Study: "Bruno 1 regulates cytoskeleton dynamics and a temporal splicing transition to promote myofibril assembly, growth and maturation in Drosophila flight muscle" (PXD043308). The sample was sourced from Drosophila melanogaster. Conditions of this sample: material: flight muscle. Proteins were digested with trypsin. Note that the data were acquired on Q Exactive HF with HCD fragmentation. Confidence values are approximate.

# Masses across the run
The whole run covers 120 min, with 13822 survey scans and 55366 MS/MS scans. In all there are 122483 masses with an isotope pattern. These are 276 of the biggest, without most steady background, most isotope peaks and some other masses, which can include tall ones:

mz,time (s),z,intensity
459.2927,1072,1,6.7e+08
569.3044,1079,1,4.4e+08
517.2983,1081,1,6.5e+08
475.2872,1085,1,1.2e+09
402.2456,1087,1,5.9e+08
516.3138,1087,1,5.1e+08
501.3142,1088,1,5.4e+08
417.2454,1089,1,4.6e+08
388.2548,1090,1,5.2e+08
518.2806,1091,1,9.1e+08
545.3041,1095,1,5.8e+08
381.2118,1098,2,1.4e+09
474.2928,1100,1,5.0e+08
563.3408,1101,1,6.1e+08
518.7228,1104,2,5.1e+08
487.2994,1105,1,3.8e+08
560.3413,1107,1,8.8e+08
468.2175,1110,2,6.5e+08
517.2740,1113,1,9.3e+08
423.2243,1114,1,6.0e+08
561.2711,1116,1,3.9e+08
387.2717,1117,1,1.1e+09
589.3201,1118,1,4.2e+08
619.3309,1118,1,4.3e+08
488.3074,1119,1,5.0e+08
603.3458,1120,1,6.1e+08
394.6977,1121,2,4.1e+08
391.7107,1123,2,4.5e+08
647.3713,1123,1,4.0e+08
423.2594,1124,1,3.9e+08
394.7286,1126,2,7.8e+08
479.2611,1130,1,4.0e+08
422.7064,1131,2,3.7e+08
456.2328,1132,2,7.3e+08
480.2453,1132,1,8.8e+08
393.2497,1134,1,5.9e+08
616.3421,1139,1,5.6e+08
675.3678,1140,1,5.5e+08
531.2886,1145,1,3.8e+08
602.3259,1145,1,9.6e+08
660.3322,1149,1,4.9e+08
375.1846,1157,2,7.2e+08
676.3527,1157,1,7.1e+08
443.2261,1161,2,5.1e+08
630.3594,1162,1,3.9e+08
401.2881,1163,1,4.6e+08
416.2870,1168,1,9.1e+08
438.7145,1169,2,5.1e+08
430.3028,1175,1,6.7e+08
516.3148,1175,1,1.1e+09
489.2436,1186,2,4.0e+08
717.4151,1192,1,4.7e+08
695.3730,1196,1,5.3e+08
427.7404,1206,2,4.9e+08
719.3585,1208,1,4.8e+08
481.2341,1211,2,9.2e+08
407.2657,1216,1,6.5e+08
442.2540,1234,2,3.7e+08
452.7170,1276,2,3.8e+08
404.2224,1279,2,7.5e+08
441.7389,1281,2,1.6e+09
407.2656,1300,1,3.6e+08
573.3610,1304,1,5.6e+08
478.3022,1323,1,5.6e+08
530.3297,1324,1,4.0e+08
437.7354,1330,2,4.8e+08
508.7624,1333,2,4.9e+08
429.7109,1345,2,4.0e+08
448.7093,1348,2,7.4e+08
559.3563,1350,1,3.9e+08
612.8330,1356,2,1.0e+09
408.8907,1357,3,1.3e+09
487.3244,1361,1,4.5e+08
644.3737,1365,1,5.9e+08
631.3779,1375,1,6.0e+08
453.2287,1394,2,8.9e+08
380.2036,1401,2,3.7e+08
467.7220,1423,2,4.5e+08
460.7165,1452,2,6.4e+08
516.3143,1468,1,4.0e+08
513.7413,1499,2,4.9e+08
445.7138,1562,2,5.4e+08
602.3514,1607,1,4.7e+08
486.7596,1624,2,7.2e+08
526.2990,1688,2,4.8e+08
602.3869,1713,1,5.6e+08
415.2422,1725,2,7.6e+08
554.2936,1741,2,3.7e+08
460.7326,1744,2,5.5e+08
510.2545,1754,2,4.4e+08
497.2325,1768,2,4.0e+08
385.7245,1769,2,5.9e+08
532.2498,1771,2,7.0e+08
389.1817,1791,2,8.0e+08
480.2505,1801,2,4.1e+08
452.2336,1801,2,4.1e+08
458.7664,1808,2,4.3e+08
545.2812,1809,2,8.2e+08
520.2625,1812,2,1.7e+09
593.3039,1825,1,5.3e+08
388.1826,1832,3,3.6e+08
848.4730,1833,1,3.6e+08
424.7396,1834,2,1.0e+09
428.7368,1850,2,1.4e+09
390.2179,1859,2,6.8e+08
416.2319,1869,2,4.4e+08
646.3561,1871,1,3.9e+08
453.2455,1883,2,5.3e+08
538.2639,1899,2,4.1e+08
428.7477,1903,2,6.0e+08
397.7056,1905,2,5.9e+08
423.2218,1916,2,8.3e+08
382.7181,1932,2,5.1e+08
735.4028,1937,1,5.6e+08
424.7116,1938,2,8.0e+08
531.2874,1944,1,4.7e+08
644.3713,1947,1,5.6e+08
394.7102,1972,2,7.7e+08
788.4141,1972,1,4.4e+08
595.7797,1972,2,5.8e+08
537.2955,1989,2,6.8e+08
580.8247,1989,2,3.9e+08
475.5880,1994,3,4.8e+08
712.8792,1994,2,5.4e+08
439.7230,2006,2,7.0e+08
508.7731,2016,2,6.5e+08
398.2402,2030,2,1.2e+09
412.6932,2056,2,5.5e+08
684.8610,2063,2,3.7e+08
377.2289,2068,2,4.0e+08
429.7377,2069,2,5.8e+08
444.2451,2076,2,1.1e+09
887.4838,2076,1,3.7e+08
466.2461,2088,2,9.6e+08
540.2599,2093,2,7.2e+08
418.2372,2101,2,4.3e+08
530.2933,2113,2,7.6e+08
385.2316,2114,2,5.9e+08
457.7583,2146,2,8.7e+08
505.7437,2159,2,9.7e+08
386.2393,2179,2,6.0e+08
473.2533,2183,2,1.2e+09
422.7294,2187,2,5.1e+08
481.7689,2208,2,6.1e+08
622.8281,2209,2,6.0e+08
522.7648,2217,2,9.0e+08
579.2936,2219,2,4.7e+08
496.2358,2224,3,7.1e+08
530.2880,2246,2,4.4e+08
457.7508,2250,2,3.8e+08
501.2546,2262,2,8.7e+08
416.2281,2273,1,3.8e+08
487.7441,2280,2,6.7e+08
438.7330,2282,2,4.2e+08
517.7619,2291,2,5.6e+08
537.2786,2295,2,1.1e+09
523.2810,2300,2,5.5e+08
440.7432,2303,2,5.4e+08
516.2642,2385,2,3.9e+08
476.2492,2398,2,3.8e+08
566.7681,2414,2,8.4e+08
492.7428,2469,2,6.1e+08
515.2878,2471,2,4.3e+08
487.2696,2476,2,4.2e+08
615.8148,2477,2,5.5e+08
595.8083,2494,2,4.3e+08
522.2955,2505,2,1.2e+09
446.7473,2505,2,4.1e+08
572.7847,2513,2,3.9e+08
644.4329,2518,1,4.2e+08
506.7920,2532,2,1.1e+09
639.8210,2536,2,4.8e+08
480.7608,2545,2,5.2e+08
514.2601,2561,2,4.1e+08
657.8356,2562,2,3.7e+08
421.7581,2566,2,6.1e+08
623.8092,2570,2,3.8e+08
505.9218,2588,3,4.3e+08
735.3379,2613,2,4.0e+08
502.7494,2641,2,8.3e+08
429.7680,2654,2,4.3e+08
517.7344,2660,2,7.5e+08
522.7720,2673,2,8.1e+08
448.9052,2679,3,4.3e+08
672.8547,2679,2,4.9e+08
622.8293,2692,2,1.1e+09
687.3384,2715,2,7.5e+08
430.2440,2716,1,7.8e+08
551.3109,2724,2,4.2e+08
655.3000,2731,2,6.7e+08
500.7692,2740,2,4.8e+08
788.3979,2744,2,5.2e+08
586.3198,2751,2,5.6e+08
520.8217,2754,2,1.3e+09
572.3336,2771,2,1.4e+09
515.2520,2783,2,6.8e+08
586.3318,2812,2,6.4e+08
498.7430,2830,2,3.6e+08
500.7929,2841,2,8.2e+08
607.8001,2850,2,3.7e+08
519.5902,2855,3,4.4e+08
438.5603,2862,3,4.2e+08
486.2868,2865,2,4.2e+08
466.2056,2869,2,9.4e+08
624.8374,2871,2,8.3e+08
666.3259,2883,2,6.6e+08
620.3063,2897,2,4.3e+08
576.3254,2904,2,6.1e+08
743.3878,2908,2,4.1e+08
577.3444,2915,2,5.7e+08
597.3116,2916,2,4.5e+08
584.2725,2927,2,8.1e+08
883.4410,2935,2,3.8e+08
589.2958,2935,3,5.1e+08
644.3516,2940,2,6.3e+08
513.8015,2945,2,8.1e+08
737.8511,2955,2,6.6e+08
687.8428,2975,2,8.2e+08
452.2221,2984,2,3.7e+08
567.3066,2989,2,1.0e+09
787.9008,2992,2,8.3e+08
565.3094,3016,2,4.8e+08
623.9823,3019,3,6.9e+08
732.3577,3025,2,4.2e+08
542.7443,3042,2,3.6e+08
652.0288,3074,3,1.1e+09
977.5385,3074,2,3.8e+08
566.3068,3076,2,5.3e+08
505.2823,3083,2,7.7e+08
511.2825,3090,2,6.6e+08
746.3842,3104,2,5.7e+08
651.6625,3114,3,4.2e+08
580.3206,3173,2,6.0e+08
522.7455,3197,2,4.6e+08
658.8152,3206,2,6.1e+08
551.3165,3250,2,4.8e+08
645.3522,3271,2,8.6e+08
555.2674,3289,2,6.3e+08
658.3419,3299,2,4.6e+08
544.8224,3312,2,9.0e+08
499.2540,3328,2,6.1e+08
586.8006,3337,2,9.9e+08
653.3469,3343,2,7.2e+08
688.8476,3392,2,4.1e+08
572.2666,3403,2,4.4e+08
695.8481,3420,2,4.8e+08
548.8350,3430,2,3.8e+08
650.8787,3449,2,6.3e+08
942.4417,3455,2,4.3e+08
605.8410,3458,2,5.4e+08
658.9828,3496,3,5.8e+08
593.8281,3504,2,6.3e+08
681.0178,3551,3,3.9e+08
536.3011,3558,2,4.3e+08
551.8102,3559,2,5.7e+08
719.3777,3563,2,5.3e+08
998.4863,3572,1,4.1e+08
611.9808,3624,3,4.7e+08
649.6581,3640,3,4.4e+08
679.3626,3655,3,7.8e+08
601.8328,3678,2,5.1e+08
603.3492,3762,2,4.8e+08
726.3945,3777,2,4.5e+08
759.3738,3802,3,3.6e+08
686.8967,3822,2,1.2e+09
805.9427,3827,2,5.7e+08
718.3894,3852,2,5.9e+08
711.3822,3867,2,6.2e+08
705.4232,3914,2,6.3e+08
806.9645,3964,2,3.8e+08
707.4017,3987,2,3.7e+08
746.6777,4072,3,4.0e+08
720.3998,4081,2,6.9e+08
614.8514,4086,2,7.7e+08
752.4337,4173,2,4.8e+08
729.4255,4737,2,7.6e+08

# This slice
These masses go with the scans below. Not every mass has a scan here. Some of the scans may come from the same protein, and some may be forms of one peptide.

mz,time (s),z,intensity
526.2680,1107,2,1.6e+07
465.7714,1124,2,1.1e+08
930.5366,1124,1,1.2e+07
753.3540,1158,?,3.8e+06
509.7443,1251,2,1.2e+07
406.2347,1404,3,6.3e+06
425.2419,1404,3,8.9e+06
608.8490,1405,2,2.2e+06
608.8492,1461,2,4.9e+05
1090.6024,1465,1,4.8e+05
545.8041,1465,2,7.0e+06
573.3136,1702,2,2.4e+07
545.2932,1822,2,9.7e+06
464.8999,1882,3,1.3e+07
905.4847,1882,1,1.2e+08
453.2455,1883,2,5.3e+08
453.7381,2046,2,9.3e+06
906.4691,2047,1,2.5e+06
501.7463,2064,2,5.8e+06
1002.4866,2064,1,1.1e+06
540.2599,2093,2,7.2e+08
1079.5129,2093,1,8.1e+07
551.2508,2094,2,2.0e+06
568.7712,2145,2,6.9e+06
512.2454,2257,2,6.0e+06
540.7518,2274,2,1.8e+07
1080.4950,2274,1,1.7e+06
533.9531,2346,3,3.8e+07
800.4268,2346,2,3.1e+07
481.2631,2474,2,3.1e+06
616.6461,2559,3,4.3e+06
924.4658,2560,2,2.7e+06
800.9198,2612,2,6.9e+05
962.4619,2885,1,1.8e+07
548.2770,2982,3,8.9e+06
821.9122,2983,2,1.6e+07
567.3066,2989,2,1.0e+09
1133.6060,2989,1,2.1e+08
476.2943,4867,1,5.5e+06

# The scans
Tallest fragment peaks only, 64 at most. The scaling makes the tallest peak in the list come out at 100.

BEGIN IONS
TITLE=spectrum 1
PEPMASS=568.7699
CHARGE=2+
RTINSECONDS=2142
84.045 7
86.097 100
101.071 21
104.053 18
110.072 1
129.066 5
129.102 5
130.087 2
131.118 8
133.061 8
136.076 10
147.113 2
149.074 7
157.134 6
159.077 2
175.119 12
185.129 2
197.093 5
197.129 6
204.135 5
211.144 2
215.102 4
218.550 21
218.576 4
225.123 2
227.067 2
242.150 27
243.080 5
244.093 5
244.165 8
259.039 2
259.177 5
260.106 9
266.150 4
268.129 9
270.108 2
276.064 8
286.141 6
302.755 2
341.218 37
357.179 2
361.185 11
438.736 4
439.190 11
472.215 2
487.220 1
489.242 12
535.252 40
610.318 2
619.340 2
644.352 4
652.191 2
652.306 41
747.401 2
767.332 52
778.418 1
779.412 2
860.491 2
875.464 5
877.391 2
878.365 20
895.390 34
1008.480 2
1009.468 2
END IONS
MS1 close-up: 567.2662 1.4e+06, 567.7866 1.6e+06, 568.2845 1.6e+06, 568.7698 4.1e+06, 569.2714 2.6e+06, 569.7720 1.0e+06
Fragment ions:
ion	m/z
y1	175.119
y2	361.185
y3	489.242
y4	652.306
y5	767.332
y6	895.390
y7	1008.480
b2	129.066
b3	242.150
y3-NH3	472.215
y6-NH3	878.365
y6-H2O++	439.190
a2	101.071
int(AL-CO)	157.134
int(AL)	185.129
int(QD)	244.093
int(LQD)	357.179
imm(Q-NH3)	84.045
imm(L/I)	86.097
imm(Y)	136.076
Candidate sequences: {"GALQDYQE[Carbamidomethyl]R": 0.90}

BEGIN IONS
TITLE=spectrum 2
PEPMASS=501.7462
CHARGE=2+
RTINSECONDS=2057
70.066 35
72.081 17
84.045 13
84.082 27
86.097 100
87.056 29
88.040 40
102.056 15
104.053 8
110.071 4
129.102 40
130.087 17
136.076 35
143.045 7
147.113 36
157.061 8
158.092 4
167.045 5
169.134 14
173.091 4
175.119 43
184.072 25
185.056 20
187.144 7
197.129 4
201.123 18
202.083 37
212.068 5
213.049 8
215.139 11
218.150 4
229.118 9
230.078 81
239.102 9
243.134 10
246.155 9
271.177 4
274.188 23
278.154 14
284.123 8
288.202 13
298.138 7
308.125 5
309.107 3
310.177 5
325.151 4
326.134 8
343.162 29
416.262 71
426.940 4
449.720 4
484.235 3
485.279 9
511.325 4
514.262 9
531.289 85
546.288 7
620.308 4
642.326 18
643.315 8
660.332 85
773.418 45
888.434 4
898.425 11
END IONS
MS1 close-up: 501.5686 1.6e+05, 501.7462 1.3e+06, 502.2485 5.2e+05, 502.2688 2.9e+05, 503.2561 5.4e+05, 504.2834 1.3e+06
Fragment ions:
ion	m/z
y1	175.119
y2	288.202
y3	416.262
y4	531.289
y5	660.332
y6	773.418
b2	230.078
b3	343.162
y1-NH3	158.092
y2-NH3	271.177
y4-NH3	514.262
y5-H2O	642.326
b2-H2O	212.068
b2-NH3	213.049
b3-H2O	325.151
b3-NH3	326.134
a1	87.056
a2	202.083
int(DL-CO)	201.123
int(LE-CO)	215.139
int(DL)	229.118
int(LE)	243.134
imm(E-H2O)	84.045
imm(L/I)	86.097
imm(D)	88.040
imm(E)	102.056
Candidate sequences: {"NDLEN[Deamidated]QLR": 0.90, "NDLENQ[Deamidated]LR": 0.10}

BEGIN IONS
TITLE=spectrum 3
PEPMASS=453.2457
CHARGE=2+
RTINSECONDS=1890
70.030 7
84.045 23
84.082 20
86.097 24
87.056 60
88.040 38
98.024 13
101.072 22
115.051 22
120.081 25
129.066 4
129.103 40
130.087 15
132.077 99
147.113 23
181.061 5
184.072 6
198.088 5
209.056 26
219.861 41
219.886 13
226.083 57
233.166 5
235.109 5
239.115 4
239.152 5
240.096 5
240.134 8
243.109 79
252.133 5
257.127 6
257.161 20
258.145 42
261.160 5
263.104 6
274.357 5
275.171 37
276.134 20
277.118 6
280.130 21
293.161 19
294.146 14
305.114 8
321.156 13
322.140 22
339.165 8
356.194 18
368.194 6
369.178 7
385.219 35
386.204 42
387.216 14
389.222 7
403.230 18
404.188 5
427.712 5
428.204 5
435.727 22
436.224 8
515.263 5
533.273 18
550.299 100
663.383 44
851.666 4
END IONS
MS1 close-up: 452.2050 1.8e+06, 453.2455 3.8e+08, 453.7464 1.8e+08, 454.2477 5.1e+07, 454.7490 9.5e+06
Fragment ions:
ion	m/z
y1	147.113
y2	275.171
y3	403.230
y4	550.299
y5	663.383
b2	243.109
b3	356.194
y1-H2O	129.103
y1-NH3	130.087
y2-H2O	257.161
y2-NH3	258.145
y3-H2O	385.219
y3-NH3	386.204
y4-NH3	533.273
b2-NH3	226.083
b3-NH3	339.165
a1	87.056
int(LF-CO)	233.166
int(QQ)	257.127
int(LF)	261.160
int(FQ)	276.134
int(QLF)	389.222
imm(Q-NH3)	84.045
imm(K-NH3)	84.082
imm(L/I)	86.097
imm(Q)	101.072
imm(F)	120.081
Candidate sequences: {"NQLFQQK": 0.99}

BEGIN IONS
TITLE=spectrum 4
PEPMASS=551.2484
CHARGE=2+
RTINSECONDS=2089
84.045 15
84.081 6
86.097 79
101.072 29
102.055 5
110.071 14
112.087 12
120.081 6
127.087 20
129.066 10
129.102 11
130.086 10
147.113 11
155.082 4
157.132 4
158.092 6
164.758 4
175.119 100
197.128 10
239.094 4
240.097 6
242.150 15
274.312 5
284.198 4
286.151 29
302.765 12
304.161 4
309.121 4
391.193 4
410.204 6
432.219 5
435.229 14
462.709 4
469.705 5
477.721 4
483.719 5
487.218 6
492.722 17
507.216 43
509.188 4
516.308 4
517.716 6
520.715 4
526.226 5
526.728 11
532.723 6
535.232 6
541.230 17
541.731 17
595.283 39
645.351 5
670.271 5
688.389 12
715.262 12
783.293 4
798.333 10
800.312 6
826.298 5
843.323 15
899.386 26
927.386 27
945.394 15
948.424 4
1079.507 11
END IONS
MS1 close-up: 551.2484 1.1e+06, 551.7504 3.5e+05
Against scan 1, the neutral mass is about 35.04 Da lighter. Shared peaks include that scan's b2, b3 and y1.
Fragment ions:
ion	m/z
y1	175.119
y2	304.161
y3	432.219
y4	595.283
y7++	487.218
b2	129.066
b3	242.150
b5	507.216
b6	670.271
b7	798.333
b8	927.386
y1-NH3	158.092
y2-H2O	286.151
y5-NH3	715.262
y6-NH3	843.323
a2	101.072
a8	899.386
imm(E-H2O)	84.045
imm(L/I)	86.097
imm(E)	102.055
imm(R-NH3)	112.087
Candidate sequences: {"GALQDYQER and a sodium ion in place of a proton (+21.982 Da), position not fixed by the fragments": 0.90}

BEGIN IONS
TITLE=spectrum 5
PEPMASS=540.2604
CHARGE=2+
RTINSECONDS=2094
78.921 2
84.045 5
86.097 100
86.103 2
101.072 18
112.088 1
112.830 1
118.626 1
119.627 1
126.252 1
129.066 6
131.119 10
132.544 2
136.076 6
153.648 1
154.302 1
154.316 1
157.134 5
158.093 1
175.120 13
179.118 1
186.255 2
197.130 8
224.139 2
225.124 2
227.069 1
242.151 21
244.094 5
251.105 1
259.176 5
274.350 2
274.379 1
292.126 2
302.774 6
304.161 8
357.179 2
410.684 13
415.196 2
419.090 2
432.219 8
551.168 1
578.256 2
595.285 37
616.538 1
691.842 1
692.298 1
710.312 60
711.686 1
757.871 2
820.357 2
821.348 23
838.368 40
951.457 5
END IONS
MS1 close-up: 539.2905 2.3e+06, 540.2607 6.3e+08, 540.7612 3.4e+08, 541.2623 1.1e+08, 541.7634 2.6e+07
Compared with scan 1, this peptide measures about 57.02 Da lighter. Shared peaks include scan 1's b2, b3 and y1. Shifted by that mass: that scan's y2 to 304.161, y3 to 432.219, y4 to 595.285, y5 to 710.312, y6 to 838.368.
Fragment ions:
ion	m/z
y1	175.120
y2	304.161
y3	432.219
y4	595.285
y5	710.312
y6	838.368
y7	951.457
b2	129.066
b3	242.151
y1-NH3	158.093
y3-NH3	415.196
y4-NH3	578.256
y5-H2O	692.298
y6-H2O	820.357
y6-NH3	821.348
y6-H2O++	410.684
b3-H2O	224.139
a2	101.072
int(QD)	244.094
int(LQD)	357.179
imm(E-H2O)	84.045
imm(L/I)	86.097
imm(R-NH3)	112.088
imm(Y)	136.076
Candidate sequences: {"GALQDYQER": 0.99}

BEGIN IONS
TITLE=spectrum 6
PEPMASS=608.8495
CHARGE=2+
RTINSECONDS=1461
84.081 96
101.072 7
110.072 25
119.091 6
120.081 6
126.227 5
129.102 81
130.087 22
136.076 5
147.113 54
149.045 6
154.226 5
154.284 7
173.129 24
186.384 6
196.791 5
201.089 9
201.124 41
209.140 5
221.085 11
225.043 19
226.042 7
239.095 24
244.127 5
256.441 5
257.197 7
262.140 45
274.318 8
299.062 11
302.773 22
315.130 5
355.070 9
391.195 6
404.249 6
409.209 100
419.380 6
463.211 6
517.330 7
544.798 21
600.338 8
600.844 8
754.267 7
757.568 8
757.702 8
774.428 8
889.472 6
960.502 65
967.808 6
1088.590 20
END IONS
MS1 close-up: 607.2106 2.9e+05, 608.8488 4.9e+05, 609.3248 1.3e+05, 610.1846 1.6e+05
Fragment ions:
ion	m/z
y1	147.113
y4	404.249
y5	517.330
y7	774.428
y8	889.472
y9	960.502
y10	1088.590
y10++	544.798
b2	257.197
y1-H2O	129.102
y1-NH3	130.087
p-NH3++	600.338
int(ADQ)	315.130
imm(K-NH3)	84.081
imm(Q)	101.072
p-NH3++ iso1	600.844
Candidate sequences: {"KKADQEISGLK": 0.99}

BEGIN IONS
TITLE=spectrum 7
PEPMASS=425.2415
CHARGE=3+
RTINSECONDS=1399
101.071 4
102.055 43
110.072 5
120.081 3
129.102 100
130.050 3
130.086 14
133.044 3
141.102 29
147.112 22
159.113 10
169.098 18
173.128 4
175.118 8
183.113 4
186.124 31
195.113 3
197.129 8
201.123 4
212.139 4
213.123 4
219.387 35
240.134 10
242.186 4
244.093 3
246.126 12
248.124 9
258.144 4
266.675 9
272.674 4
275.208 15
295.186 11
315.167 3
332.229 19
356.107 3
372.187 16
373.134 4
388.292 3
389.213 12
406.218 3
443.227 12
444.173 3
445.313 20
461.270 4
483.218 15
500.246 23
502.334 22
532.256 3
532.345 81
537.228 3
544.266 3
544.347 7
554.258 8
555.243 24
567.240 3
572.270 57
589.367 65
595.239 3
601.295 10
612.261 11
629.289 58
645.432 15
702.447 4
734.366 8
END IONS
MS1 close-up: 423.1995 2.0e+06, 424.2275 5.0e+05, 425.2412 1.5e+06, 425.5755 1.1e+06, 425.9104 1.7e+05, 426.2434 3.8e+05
Fragment ions:
ion	m/z
y1	147.112
y2	275.208
y3	388.292
y4	445.313
y5	532.345
y5++	266.675
y6	645.432
b3	372.187
b4	500.246
b5	629.289
y1-H2O	129.102
y1-NH3	130.086
b2-NH3	240.134
b2-H2O++	120.081
b4-NH3	483.218
b5-NH3	612.261
a5	601.295
int(ISG)	258.144
int(DQE)	373.134
int(ADQE)	444.173
imm(Q)	101.071
imm(E)	102.055
Candidate sequences: {"K[Carbamidomethyl]ADQEISGLKK": 0.55, "[Carbamidomethyl]-KADQEISGLKK": 0.20}

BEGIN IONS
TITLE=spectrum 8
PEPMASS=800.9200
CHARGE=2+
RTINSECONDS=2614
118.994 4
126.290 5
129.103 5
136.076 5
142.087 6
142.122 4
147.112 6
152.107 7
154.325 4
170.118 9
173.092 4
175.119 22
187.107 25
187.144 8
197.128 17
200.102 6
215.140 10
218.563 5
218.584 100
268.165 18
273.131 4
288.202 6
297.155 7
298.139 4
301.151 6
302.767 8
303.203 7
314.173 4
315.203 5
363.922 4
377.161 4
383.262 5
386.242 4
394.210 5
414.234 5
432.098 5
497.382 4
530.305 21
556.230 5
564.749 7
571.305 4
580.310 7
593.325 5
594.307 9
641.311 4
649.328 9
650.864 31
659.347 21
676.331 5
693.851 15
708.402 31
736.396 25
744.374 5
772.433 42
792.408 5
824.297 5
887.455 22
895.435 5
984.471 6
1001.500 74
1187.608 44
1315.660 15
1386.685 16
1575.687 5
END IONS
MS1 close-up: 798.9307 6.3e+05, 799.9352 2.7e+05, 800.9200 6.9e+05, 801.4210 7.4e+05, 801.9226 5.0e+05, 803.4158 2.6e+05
Fragment ions:
ion	m/z
y1	175.119
y2	288.202
y4	530.305
y5	659.347
y6	772.433
y7	887.455
y8	1001.500
y9	1187.608
y9++	594.307
y10	1315.660
y11	1386.685
y11++	693.851
y12++	744.374
b2	215.140
b4	414.234
y8-NH3	984.471
y10-H2O++	649.328
b2-H2O	197.128
b3-H2O	268.165
a2	187.144
a4	386.242
p-NH3++	792.408
int(TA)	173.092
int(AQ)	200.102
int(K[Carboxymethyl]N)	301.151
Candidate sequences: {"LTAQK[Carboxymethyl]NDLENQLR": 0.75}

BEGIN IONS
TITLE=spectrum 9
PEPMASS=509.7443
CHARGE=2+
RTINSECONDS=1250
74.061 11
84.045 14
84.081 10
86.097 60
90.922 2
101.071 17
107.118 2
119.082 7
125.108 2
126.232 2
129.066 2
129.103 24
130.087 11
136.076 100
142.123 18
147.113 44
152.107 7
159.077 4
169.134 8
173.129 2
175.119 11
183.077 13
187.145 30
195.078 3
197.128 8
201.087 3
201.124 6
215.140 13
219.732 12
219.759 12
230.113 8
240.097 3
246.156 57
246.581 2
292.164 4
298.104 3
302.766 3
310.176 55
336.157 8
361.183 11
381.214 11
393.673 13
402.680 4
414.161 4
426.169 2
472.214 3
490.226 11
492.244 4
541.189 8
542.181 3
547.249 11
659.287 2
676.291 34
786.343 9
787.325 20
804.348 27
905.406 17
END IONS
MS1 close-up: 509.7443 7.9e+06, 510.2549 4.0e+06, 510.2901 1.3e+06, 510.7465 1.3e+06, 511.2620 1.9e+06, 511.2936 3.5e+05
Fragment ions:
ion	m/z
y1	175.119
y2	246.156
y3	361.183
y4	490.226
y5	676.291
y6	804.348
y6++	402.680
y7	905.406
b2	215.140
y4-H2O	472.214
y6-H2O	786.343
y6-NH3	787.325
y6-H2O++	393.673
b2-H2O	197.128
a2	187.145
int(TQ)	230.113
imm(T)	74.061
imm(E-H2O)	84.045
imm(L/I)	86.097
imm(Q)	101.071
Candidate sequences: {"LTQE[Carbamidomethyl]EDAR": 0.65, "LTQEE[Carbamidomethyl]DAR": 0.10}

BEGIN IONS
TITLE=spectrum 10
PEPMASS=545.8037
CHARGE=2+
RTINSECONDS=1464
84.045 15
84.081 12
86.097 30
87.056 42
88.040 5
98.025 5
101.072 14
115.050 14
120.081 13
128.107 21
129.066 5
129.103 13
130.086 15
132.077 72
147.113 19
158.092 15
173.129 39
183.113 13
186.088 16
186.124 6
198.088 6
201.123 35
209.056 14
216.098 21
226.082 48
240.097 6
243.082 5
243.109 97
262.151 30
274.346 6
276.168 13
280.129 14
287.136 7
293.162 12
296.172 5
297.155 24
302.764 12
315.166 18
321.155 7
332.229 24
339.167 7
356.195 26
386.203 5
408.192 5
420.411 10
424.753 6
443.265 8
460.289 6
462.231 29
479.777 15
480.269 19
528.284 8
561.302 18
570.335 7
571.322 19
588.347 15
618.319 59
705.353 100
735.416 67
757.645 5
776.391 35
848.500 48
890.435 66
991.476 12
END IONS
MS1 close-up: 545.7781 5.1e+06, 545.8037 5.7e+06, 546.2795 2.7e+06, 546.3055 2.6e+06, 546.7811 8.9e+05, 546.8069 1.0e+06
Compared with scan 3, this peptide measures about 185.12 Da heavier. Shared peaks include that scan's b2, b3 and y1. Moved by the same mass: scan 3's y2 to 460.289 (y3 here), y3 to 588.347 (y4 here), y4 to 735.416 (y5 here), y5 to 848.500 (y6 here).
Fragment ions:
ion	m/z
y1	147.113
y2	332.229
y3	460.289
y4	588.347
y5	735.416
y6	848.500
y6++	424.753
b2	243.109
b3	356.195
y1-H2O	129.103
y1-NH3	130.086
y3-NH3	443.265
y4-H2O	570.335
y4-NH3	571.322
y7-NH3++	480.269
b2-NH3	226.082
b3-NH3	339.167
a1	87.056
imm(Q-NH3)	84.045
imm(K-NH3)	84.081
imm(L/I)	86.097
imm(Q)	101.072
imm(F)	120.081
Candidate sequences: {"NQLFQQK[Carbamidomethyl]K": 0.90}

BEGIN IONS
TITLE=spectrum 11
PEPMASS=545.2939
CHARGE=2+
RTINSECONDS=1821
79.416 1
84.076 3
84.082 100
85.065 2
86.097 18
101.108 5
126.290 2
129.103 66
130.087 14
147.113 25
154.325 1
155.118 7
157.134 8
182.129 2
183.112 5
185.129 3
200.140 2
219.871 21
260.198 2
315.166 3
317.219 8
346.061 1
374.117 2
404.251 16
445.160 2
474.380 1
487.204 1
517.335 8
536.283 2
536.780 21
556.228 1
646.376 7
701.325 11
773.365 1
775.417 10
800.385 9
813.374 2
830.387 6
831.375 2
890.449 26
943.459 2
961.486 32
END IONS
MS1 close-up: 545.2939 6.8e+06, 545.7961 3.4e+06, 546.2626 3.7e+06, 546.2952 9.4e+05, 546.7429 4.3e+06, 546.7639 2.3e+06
Relative to scan 6, this peptide measures about 127.11 Da lighter. Recurring here: scan 6's y1, y4 and y5. Shifted by that mass: scan 6's y10 to 961.486 (y9 here).
Fragment ions:
ion	m/z
y1	147.113
y2	260.198
y3	317.219
y4	404.251
y5	517.335
y6	646.376
y7	775.417
y8	890.449
y9	961.486
b2	200.140
b3	315.166
b7	773.365
b8	830.387
y1-H2O	129.103
y1-NH3	130.087
b2-H2O	182.129
b2-NH3	183.112
b5-NH3	556.228
b8-NH3	813.374
a1	101.108
p-H2O++	536.283
p-NH3++	536.780
int(DQ[Deamidated]E)	374.117
int(ADQ[Deamidated]E)	445.160
int(DQ[Deamidated]EI)	487.204
imm(K-NH3)	84.082
imm(L/I)	86.097
Candidate sequences: {"KADQ[Deamidated]EISGLK": 0.99}

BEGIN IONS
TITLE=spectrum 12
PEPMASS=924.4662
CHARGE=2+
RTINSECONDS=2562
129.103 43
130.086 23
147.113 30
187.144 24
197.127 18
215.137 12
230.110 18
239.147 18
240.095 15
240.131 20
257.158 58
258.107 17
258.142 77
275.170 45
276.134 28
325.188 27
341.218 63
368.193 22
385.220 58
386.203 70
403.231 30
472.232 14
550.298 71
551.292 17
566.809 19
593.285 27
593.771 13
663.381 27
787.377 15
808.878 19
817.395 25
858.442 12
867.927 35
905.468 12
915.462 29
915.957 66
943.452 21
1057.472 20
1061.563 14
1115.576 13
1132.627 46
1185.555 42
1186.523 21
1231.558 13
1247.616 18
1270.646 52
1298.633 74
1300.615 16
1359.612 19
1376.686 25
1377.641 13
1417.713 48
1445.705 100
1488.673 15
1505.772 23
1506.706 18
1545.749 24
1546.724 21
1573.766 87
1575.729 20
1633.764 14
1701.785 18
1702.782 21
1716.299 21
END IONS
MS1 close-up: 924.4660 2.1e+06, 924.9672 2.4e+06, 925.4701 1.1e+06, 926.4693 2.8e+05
Compared with scan 3, this peptide measures about 942.44 Da heavier. The peaks in common include scan 3's y1, y2, y3, y4 and y5. Shifted by that mass: scan 3's b2 to 1185.555 (b10 here), b3 to 1298.633 (b11 here).
Fragment ions:
ion	m/z
y1	147.113
y2	275.170
y3	403.231
y4	550.298
y5	663.381
y7	905.468
y9	1132.627
y9++	566.809
y11	1376.686
y13	1633.764
y13++	817.395
y14++	867.927
b2	215.137
b4	472.232
b8	943.452
b9	1057.472
b10	1185.555
b10++	593.285
b11	1298.633
b12	1445.705
b13	1573.766
b13++	787.377
b14	1701.785
y1-H2O	129.103
y1-NH3	130.086
y2-H2O	257.158
y2-NH3	258.142
y3-H2O	385.220
y3-NH3	386.203
y9-NH3	1115.576
y13-NH3++	808.878
b2-H2O	197.127
b3-H2O	325.188
a2	187.144
p-H2O++	915.462
p-NH3++	915.957
int(QE)	258.107
int(FQ)	276.134
b14 iso1	1702.782
Candidate sequences: {"LTQEEDARNQLFQQK": 0.99}

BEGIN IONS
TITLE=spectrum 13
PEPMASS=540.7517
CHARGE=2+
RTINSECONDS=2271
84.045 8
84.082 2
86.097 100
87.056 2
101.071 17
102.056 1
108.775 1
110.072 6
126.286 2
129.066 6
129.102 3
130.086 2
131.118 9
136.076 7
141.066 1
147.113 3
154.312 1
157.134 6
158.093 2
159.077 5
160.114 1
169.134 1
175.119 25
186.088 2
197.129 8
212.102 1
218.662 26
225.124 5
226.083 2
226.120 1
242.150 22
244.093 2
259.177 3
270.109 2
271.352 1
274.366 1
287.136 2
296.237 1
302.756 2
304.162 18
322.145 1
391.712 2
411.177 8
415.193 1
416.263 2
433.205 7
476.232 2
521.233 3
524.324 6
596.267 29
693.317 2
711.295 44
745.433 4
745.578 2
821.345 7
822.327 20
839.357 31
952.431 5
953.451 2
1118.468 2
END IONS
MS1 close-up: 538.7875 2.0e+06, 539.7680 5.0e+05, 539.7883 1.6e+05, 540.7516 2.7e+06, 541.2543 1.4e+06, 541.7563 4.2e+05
Relative to scan 5, the neutral mass is about 0.98 Da heavier. The peaks in common include scan 5's b2, b3, y1 and y2. Shifted by that mass: scan 5's y3 to 433.205, y4 to 596.267, y5 to 711.295, y6 to 839.357, y7 to 952.431.
Fragment ions:
ion	m/z
y1	175.119
y2	304.162
y3	433.205
y4	596.267
y5	711.295
y6	839.357
y7	952.431
b2	129.066
b3	242.150
y1-NH3	158.093
y2-NH3	287.136
y3-H2O	415.193
y6-H2O	821.345
y6-NH3	822.327
y6-H2O++	411.177
a2	101.071
int(QD)	244.093
imm(E-H2O)	84.045
imm(L/I)	86.097
imm(E)	102.056
imm(Y)	136.076
Candidate sequences: {"GALQDYQ[Deamidated]ER": 0.99}

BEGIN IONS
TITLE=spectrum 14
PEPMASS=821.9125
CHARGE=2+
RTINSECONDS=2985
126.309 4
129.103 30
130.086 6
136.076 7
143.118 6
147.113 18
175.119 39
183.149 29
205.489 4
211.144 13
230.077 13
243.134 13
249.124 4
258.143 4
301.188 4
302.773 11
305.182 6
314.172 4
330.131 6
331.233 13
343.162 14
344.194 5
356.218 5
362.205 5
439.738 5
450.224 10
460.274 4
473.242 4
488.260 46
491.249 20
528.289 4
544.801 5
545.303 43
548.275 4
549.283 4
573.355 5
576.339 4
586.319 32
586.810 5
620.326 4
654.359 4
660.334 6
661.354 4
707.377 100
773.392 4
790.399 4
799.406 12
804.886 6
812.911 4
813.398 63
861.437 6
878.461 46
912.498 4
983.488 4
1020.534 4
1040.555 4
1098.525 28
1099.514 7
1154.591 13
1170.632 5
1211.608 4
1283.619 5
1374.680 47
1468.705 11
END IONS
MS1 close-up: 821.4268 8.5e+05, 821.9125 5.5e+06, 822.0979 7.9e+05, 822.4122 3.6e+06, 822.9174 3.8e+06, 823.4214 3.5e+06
Against scan 2, the neutral mass is about 640.33 Da heavier. Shared peaks include scan 2's b2, b3 and y1.
Fragment ions:
ion	m/z
y1	175.119
y4	545.303
y5	660.334
y9++	586.319
y11++	707.377
b2	230.077
b3	343.162
b8	983.488
b9	1098.525
b10	1211.608
b12	1468.705
y6-NH3	799.406
y7-NH3	912.498
y8-NH3	1040.555
y9-NH3	1154.591
y10-NH3	1283.619
p-H2O++	812.911
p-NH3++	813.398
int(LE)	243.134
Candidate sequences: {"NDLENQLRDIQER": 0.99}

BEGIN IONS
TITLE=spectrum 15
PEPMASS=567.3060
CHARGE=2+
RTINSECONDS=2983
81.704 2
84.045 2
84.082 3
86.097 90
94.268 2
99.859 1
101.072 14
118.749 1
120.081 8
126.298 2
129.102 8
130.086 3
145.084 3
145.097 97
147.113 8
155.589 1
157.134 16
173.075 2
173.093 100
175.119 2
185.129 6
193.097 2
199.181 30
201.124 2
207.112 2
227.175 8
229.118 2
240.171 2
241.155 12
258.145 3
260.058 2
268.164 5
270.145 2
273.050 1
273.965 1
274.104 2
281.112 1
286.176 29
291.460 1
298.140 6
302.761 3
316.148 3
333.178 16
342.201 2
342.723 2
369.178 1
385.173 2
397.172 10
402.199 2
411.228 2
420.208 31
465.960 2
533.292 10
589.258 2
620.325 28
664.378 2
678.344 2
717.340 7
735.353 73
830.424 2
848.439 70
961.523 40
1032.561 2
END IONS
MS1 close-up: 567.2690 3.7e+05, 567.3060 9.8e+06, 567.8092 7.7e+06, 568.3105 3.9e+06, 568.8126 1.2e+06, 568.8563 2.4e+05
Fragment ions:
ion	m/z
y1	147.113
y3	333.178
y4	420.208
y5	533.292
y6	620.325
y7	735.353
y8	848.439
y9	961.523
y10	1032.561
b2	173.093
b3	286.176
y1-H2O	129.102
y1-NH3	130.086
y2-H2O	258.145
y3-NH3	316.148
y4-H2O	402.199
y7-H2O	717.340
y8-H2O	830.424
b3-H2O	268.164
a2	145.097
int(AL-CO)	157.134
int(AL)	185.129
int(LL-CO)	199.181
int(SL)	201.124
int(LL)	227.175
int(LD)	229.118
int(SGE)	274.104
int(LLD)	342.201
imm(E-H2O)	84.045
imm(K-NH3)	84.082
imm(L/I)	86.097
Candidate sequences: {"TALLDSLSGEK": 0.99}

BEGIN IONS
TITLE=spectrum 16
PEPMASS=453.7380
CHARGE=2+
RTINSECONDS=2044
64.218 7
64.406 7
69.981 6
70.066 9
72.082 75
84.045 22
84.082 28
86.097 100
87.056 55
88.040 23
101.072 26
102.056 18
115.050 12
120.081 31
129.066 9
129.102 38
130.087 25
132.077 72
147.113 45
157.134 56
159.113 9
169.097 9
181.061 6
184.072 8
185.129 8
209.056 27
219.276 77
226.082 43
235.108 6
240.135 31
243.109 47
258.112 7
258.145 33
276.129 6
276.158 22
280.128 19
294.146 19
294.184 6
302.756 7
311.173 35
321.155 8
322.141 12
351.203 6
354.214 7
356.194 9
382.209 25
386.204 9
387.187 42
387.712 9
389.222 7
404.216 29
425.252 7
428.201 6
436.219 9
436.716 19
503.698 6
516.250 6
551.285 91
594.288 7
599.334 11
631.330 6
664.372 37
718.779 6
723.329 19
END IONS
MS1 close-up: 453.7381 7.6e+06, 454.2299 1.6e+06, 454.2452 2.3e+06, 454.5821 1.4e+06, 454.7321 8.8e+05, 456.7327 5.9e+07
Relative to scan 3, the neutral mass is about 0.98 Da heavier. Recurring here: that scan's b2, b3 and y1. Moved by the same mass: that scan's y2 to 276.158, y3 to 404.216, y4 to 551.285, y5 to 664.372.
Fragment ions:
ion	m/z
y1	147.113
y2	276.158
y3	404.216
y4	551.285
y5	664.372
b2	243.109
b3	356.194
b5	631.330
y1-H2O	129.102
y1-NH3	130.087
y2-H2O	258.145
y3-H2O	386.204
y3-NH3	387.187
b2-NH3	226.082
a1	87.056
int(QLF)	389.222
imm(Q-NH3)	84.045
imm(K-NH3)	84.082
imm(L/I)	86.097
imm(Q)	101.072
imm(F)	120.081
Candidate sequences: {"NQLFQQ[Deamidated]K": 0.99}

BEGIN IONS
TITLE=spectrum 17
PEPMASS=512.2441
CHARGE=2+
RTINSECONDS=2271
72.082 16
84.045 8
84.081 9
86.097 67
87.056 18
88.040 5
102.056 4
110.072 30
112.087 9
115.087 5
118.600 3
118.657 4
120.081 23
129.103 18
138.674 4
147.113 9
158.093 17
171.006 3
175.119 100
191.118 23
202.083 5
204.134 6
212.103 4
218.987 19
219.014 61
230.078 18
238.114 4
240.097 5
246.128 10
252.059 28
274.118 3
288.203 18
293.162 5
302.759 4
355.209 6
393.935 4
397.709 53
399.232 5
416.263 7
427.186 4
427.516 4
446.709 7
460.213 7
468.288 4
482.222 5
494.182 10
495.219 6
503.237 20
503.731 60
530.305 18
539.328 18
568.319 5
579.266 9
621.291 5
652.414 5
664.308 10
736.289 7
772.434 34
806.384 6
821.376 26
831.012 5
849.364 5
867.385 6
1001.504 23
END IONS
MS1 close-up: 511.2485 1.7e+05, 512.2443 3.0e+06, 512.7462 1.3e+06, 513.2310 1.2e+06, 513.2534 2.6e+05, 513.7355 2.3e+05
Compared with scan 2, the neutral mass is about 21.00 Da heavier. Recurring here: scan 2's y1, y2 and y3.
Fragment ions:
ion	m/z
y1	175.119
y2	288.203
y3	416.263
y4	530.305
y6	772.434
b2	252.059
b4	494.182
b6	736.289
b7	849.364
y1-NH3	158.093
y3-NH3	399.232
y7-NH3++	446.709
a1	87.056
a7	821.376
p-H2O++	503.237
p-NH3++	503.731
imm(E-H2O)	84.045
imm(L/I)	86.097
imm(E)	102.056
imm(R-NH3)	112.087
Candidate sequences: {"NDLENQLR plus a sodium ion in place of a proton (+21.982 Da), site not determined": 0.90}

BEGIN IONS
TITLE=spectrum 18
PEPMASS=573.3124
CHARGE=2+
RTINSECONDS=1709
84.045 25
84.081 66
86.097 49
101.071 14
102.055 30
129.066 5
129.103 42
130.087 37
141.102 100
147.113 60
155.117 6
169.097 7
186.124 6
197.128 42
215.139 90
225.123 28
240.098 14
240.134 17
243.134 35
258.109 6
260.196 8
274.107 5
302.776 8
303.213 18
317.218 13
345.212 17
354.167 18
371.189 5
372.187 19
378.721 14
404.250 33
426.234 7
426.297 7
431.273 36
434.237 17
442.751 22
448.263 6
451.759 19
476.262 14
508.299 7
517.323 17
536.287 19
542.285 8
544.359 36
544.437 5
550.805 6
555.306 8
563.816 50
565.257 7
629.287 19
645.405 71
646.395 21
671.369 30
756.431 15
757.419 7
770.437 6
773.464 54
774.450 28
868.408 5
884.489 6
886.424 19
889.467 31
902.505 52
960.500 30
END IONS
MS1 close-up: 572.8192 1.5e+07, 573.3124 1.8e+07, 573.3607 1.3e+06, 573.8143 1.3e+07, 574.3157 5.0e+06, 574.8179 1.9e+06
Against scan 11, the neutral mass is about 56.04 Da heavier. Shared peaks include scan 11's y1, y2, y3 and y4. Moved by the same mass: scan 11's b8 to 886.424.
Fragment ions:
ion	m/z
y1	147.113
y2	260.196
y3	317.218
y4	404.250
y8	889.467
y9	960.500
b3	372.187
b5	629.287
b8	886.424
y1-H2O	129.103
y1-NH3	130.087
y7-H2O	756.431
b2-NH3	240.134
b8-H2O	868.408
int(QEI)	371.189
imm(E-H2O)	84.045
imm(K-NH3)	84.081
imm(L/I)	86.097
imm(Q)	101.071
imm(E)	102.055
Candidate sequences: {"K[Carbamidomethyl]ADQEISGLK": 0.85}

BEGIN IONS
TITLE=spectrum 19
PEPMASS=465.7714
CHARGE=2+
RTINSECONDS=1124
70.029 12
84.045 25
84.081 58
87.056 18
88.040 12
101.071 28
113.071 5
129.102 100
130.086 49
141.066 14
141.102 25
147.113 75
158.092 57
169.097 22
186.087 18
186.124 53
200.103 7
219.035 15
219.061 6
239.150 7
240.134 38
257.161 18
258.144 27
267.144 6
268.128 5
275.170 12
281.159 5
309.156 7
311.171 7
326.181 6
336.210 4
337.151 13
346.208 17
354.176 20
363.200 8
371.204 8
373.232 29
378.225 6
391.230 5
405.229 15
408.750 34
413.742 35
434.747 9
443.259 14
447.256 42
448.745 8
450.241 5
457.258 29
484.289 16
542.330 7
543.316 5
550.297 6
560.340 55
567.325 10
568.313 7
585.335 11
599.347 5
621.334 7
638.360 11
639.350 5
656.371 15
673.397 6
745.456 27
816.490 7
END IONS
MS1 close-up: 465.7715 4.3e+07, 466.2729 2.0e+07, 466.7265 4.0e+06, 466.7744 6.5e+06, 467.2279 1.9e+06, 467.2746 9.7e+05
Fragment ions:
ion	m/z
y1	147.113
y2	275.170
y3	346.208
y4	447.256
y5	560.340
y6	745.456
y6++	373.232
y7	816.490
y7++	408.750
b2	186.087
b3	371.204
b4	484.289
b5	585.335
b6	656.371
y1-H2O	129.102
y1-NH3	130.086
y2-H2O	257.161
y2-NH3	258.144
y5-H2O	542.330
y5-NH3	543.316
b3-NH3	354.176
b5-H2O	567.325
b5-NH3	568.313
b6-H2O	638.360
b6-NH3	639.350
a1	87.056
a2	158.092
p-NH3++	457.258
int(AQ)	200.103
imm(Q-NH3)	84.045
imm(K-NH3)	84.081
imm(Q)	101.071
Candidate sequences: {"NAK[Carbamidomethyl]LTAQK": 0.90}

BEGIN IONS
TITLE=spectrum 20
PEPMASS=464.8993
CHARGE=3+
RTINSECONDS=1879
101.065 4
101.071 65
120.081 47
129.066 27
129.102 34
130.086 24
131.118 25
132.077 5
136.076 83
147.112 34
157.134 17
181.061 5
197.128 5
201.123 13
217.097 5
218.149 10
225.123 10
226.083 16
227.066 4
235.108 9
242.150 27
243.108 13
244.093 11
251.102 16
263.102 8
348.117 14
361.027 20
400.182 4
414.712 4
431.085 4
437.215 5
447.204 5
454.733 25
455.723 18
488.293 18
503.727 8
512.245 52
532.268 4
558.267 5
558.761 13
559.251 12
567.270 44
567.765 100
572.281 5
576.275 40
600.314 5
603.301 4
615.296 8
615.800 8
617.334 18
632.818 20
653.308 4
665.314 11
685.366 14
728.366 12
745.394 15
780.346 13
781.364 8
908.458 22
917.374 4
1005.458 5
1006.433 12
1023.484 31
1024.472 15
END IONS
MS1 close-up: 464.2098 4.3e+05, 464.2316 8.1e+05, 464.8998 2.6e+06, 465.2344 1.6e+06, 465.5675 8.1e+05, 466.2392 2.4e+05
Against scan 1, this peptide measures about 256.15 Da heavier. The peaks in common include scan 1's b2 and b3. Moved by the same mass: scan 1's y2 to 617.334 (y5 here), y3 to 745.394 (y6 here), y4 to 908.458 (y7 here), y5 to 1023.484 (y8 here).
Fragment ions:
ion	m/z
y1	147.112
y2	218.149
y4	488.293
y5	617.334
y6	745.394
y7	908.458
y7++	454.733
y8	1023.484
y8++	512.245
y9++	576.275
y10++	632.818
b2	129.066
b3	242.150
y1-H2O	129.102
y1-NH3	130.086
y2-NH3	201.123
y2-NH3++	101.065
y5-NH3	600.314
y6-NH3	728.366
y9-H2O++	567.270
y9-NH3++	567.765
a2	101.071
int(QD)	244.093
imm(Y)	136.076
Candidate sequences: {"GALQDYQERNAK": 0.99}

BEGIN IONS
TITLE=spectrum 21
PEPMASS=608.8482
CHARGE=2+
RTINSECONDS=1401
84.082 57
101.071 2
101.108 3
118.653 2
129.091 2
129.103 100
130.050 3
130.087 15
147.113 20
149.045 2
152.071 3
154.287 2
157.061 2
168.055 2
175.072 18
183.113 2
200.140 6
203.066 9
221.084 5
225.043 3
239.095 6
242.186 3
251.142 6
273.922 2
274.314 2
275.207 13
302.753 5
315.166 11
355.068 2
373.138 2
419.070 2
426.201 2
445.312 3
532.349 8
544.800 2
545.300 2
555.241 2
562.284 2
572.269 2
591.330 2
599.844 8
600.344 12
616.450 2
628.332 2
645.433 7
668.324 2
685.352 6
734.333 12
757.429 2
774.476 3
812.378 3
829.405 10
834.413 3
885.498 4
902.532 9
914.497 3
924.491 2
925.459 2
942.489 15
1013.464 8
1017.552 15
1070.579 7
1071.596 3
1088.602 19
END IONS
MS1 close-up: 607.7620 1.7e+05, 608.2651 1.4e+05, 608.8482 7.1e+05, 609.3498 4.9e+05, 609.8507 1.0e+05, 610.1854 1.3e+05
Compared with scan 11, the neutral mass is about 127.11 Da heavier. Shared peaks include scan 11's b2, b3 and y1. Moved by the same mass: that scan's y7 to 902.532 (y8 here), y8 to 1017.552 (y9 here), y9 to 1088.602 (y10 here).
Fragment ions:
ion	m/z
y1	147.113
y2	275.207
y4	445.312
y5	532.349
y6	645.433
y7	774.476
y8	902.532
y9	1017.552
y10	1088.602
y10++	544.800
b2	200.140
b3	315.166
b5	572.269
b6	685.352
b8	829.405
b9	942.489
b10	1070.579
y1-H2O	129.103
y1-NH3	130.087
y8-NH3	885.498
b2-NH3	183.113
b4-NH3	426.201
b5-NH3	555.241
b6-NH3	668.324
b8-NH3	812.378
b9-H2O	924.491
b9-NH3	925.459
a1	101.108
a9	914.497
p-H2O++	599.844
p-NH3++	600.344
int(LK)	242.186
int(DQE)	373.138
imm(K-NH3)	84.082
imm(Q)	101.071
y10++ iso1	545.300
Candidate sequences: {"KADQEISGLKK": 0.99}

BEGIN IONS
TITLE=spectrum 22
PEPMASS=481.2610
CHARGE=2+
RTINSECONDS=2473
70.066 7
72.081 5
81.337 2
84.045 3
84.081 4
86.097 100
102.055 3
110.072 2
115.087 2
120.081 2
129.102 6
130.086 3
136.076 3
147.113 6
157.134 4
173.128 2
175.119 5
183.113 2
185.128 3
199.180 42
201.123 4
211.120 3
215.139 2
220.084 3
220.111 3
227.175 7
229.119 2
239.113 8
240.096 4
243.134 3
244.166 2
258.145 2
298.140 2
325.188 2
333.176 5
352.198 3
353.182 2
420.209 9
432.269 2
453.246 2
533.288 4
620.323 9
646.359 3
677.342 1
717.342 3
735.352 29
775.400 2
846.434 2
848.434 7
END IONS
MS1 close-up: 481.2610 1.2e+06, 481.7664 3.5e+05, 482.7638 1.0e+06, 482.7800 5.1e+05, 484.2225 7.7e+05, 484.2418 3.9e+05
Relative to scan 15, this peptide measures about 172.09 Da lighter. Shared peaks include scan 15's y1, y3, y4, y5, y6, y7 and y8.
Fragment ions:
ion	m/z
y1	147.113
y3	333.176
y4	420.209
y5	533.288
y6	620.323
y7	735.352
y8	848.434
b2	227.175
y1-H2O	129.102
y1-NH3	130.086
y2-H2O	258.145
y7-H2O	717.342
a2	199.180
int(SL-CO)	173.128
int(SL-H2O)	183.113
int(SL)	201.123
int(LD)	229.119
imm(E-H2O)	84.045
imm(K-NH3)	84.081
imm(L/I)	86.097
imm(E)	102.055
Candidate sequences: {"LLDSLSGEK": 0.99}

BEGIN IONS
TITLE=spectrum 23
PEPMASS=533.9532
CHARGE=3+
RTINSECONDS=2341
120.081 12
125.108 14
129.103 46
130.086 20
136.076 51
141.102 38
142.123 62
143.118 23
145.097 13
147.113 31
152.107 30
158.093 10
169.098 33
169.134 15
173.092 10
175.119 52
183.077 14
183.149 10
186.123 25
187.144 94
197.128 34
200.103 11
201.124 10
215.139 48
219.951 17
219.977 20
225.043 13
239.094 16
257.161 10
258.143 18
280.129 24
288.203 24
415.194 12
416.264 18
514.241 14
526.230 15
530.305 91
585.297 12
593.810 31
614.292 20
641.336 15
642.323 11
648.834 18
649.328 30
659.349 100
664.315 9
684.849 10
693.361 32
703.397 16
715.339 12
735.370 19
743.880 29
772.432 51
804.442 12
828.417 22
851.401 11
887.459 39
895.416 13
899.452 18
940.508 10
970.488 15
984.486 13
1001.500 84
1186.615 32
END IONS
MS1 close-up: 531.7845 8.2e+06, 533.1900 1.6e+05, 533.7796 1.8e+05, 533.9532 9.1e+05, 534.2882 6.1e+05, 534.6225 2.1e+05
Relative to scan 17, the neutral mass is about 576.36 Da heavier. Recurring here: scan 17's y1, y2, y3, y4 and y6. Moved by the same mass: that scan's b2 to 828.417 (b7 here).
Fragment ions:
ion	m/z
y1	175.119
y2	288.203
y3	416.264
y4	530.305
y5	659.349
y6	772.432
y7	887.459
y8	1001.500
y9	1186.615
y9++	593.810
y11++	693.361
y12++	743.880
b2	215.139
b7	828.417
y1-NH3	158.093
y5-H2O	641.336
y5-NH3	642.323
y9-NH3++	585.297
y10-H2O++	648.834
y10-NH3++	649.328
y11-NH3++	684.849
y12-NH3++	735.370
b2-H2O	197.128
a2	187.144
int(TA-CO)	145.097
int(TA)	173.092
int(AQ)	200.103
int(K[Carbamidomethyl]ND)	415.194
Candidate sequences: {"LTAQK[Carbamidomethyl]NDLENQLR": 0.90}

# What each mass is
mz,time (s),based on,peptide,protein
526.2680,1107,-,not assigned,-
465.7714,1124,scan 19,NAK[Carbamidomethyl]LTAQK,Mhc
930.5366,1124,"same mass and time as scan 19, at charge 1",NAK[Carbamidomethyl]LTAQK,Mhc
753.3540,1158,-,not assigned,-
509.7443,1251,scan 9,LTQE[Carbamidomethyl]EDAR (uncertain),"Mhc, if the peptide is right"
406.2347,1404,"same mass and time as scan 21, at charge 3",KADQEISGLKK,Mhc
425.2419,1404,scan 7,K[Carbamidomethyl]ADQEISGLKK (uncertain),"Mhc, if the peptide is right"
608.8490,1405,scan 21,KADQEISGLKK,Mhc
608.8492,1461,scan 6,KKADQEISGLK,Mhc
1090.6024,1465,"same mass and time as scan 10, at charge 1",NQLFQQK[Carbamidomethyl]K,Mhc
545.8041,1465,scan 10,NQLFQQK[Carbamidomethyl]K,Mhc
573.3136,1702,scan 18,K[Carbamidomethyl]ADQEISGLK,Mhc
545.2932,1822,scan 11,KADQ[Deamidated]EISGLK,Mhc
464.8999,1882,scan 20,GALQDYQERNAK,Mhc
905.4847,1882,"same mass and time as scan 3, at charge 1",NQLFQQK,Mhc
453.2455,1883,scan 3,NQLFQQK,Mhc
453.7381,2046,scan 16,NQLFQQ[Deamidated]K,Mhc
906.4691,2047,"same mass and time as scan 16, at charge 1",NQLFQQ[Deamidated]K,Mhc
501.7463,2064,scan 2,NDLEN[Deamidated]QLR (site uncertain),Mhc
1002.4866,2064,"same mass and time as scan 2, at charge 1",NDLEN[Deamidated]QLR (site uncertain),Mhc
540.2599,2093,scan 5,GALQDYQER,Mhc
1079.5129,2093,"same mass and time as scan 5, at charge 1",GALQDYQER,Mhc
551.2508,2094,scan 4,"GALQDYQER plus a sodium ion in place of a proton (+21.982 Da), site not determined",Mhc
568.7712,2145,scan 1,GALQDYQE[Carbamidomethyl]R,Mhc
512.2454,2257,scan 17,NDLENQLR with a sodium ion in place of a proton (+21.982 Da) (unlocalised),Mhc
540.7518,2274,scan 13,GALQDYQ[Deamidated]ER,Mhc
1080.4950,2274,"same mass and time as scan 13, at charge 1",GALQDYQ[Deamidated]ER,Mhc
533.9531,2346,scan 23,LTAQK[Carbamidomethyl]NDLENQLR,Mhc
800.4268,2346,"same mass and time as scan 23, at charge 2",LTAQK[Carbamidomethyl]NDLENQLR,Mhc
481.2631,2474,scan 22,LLDSLSGEK,Mhc
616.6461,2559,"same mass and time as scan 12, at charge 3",LTQEEDARNQLFQQK,Mhc
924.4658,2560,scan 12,LTQEEDARNQLFQQK,Mhc
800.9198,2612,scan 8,LTAQK[Carboxymethyl]NDLENQLR (uncertain),"Mhc, if the peptide is right"
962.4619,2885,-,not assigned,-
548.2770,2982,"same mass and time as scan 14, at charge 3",NDLENQLRDIQER,Mhc
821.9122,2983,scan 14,NDLENQLRDIQER,Mhc
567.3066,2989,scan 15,TALLDSLSGEK,Mhc
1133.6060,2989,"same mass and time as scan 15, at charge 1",TALLDSLSGEK,Mhc
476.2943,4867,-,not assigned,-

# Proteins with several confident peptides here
- Scans 1, 2, 3, 4, 5, 6, 10, 11, 12, 13, 14, 15, 16, 17, 18, 19, 20, 21, 22 and 23: 14 peptides of Myosin heavy chain, muscle (Mhc, P05661). These scans cover residues 884-951 of its 1962 residues. Scans 7, 8 and 9 may belong here too.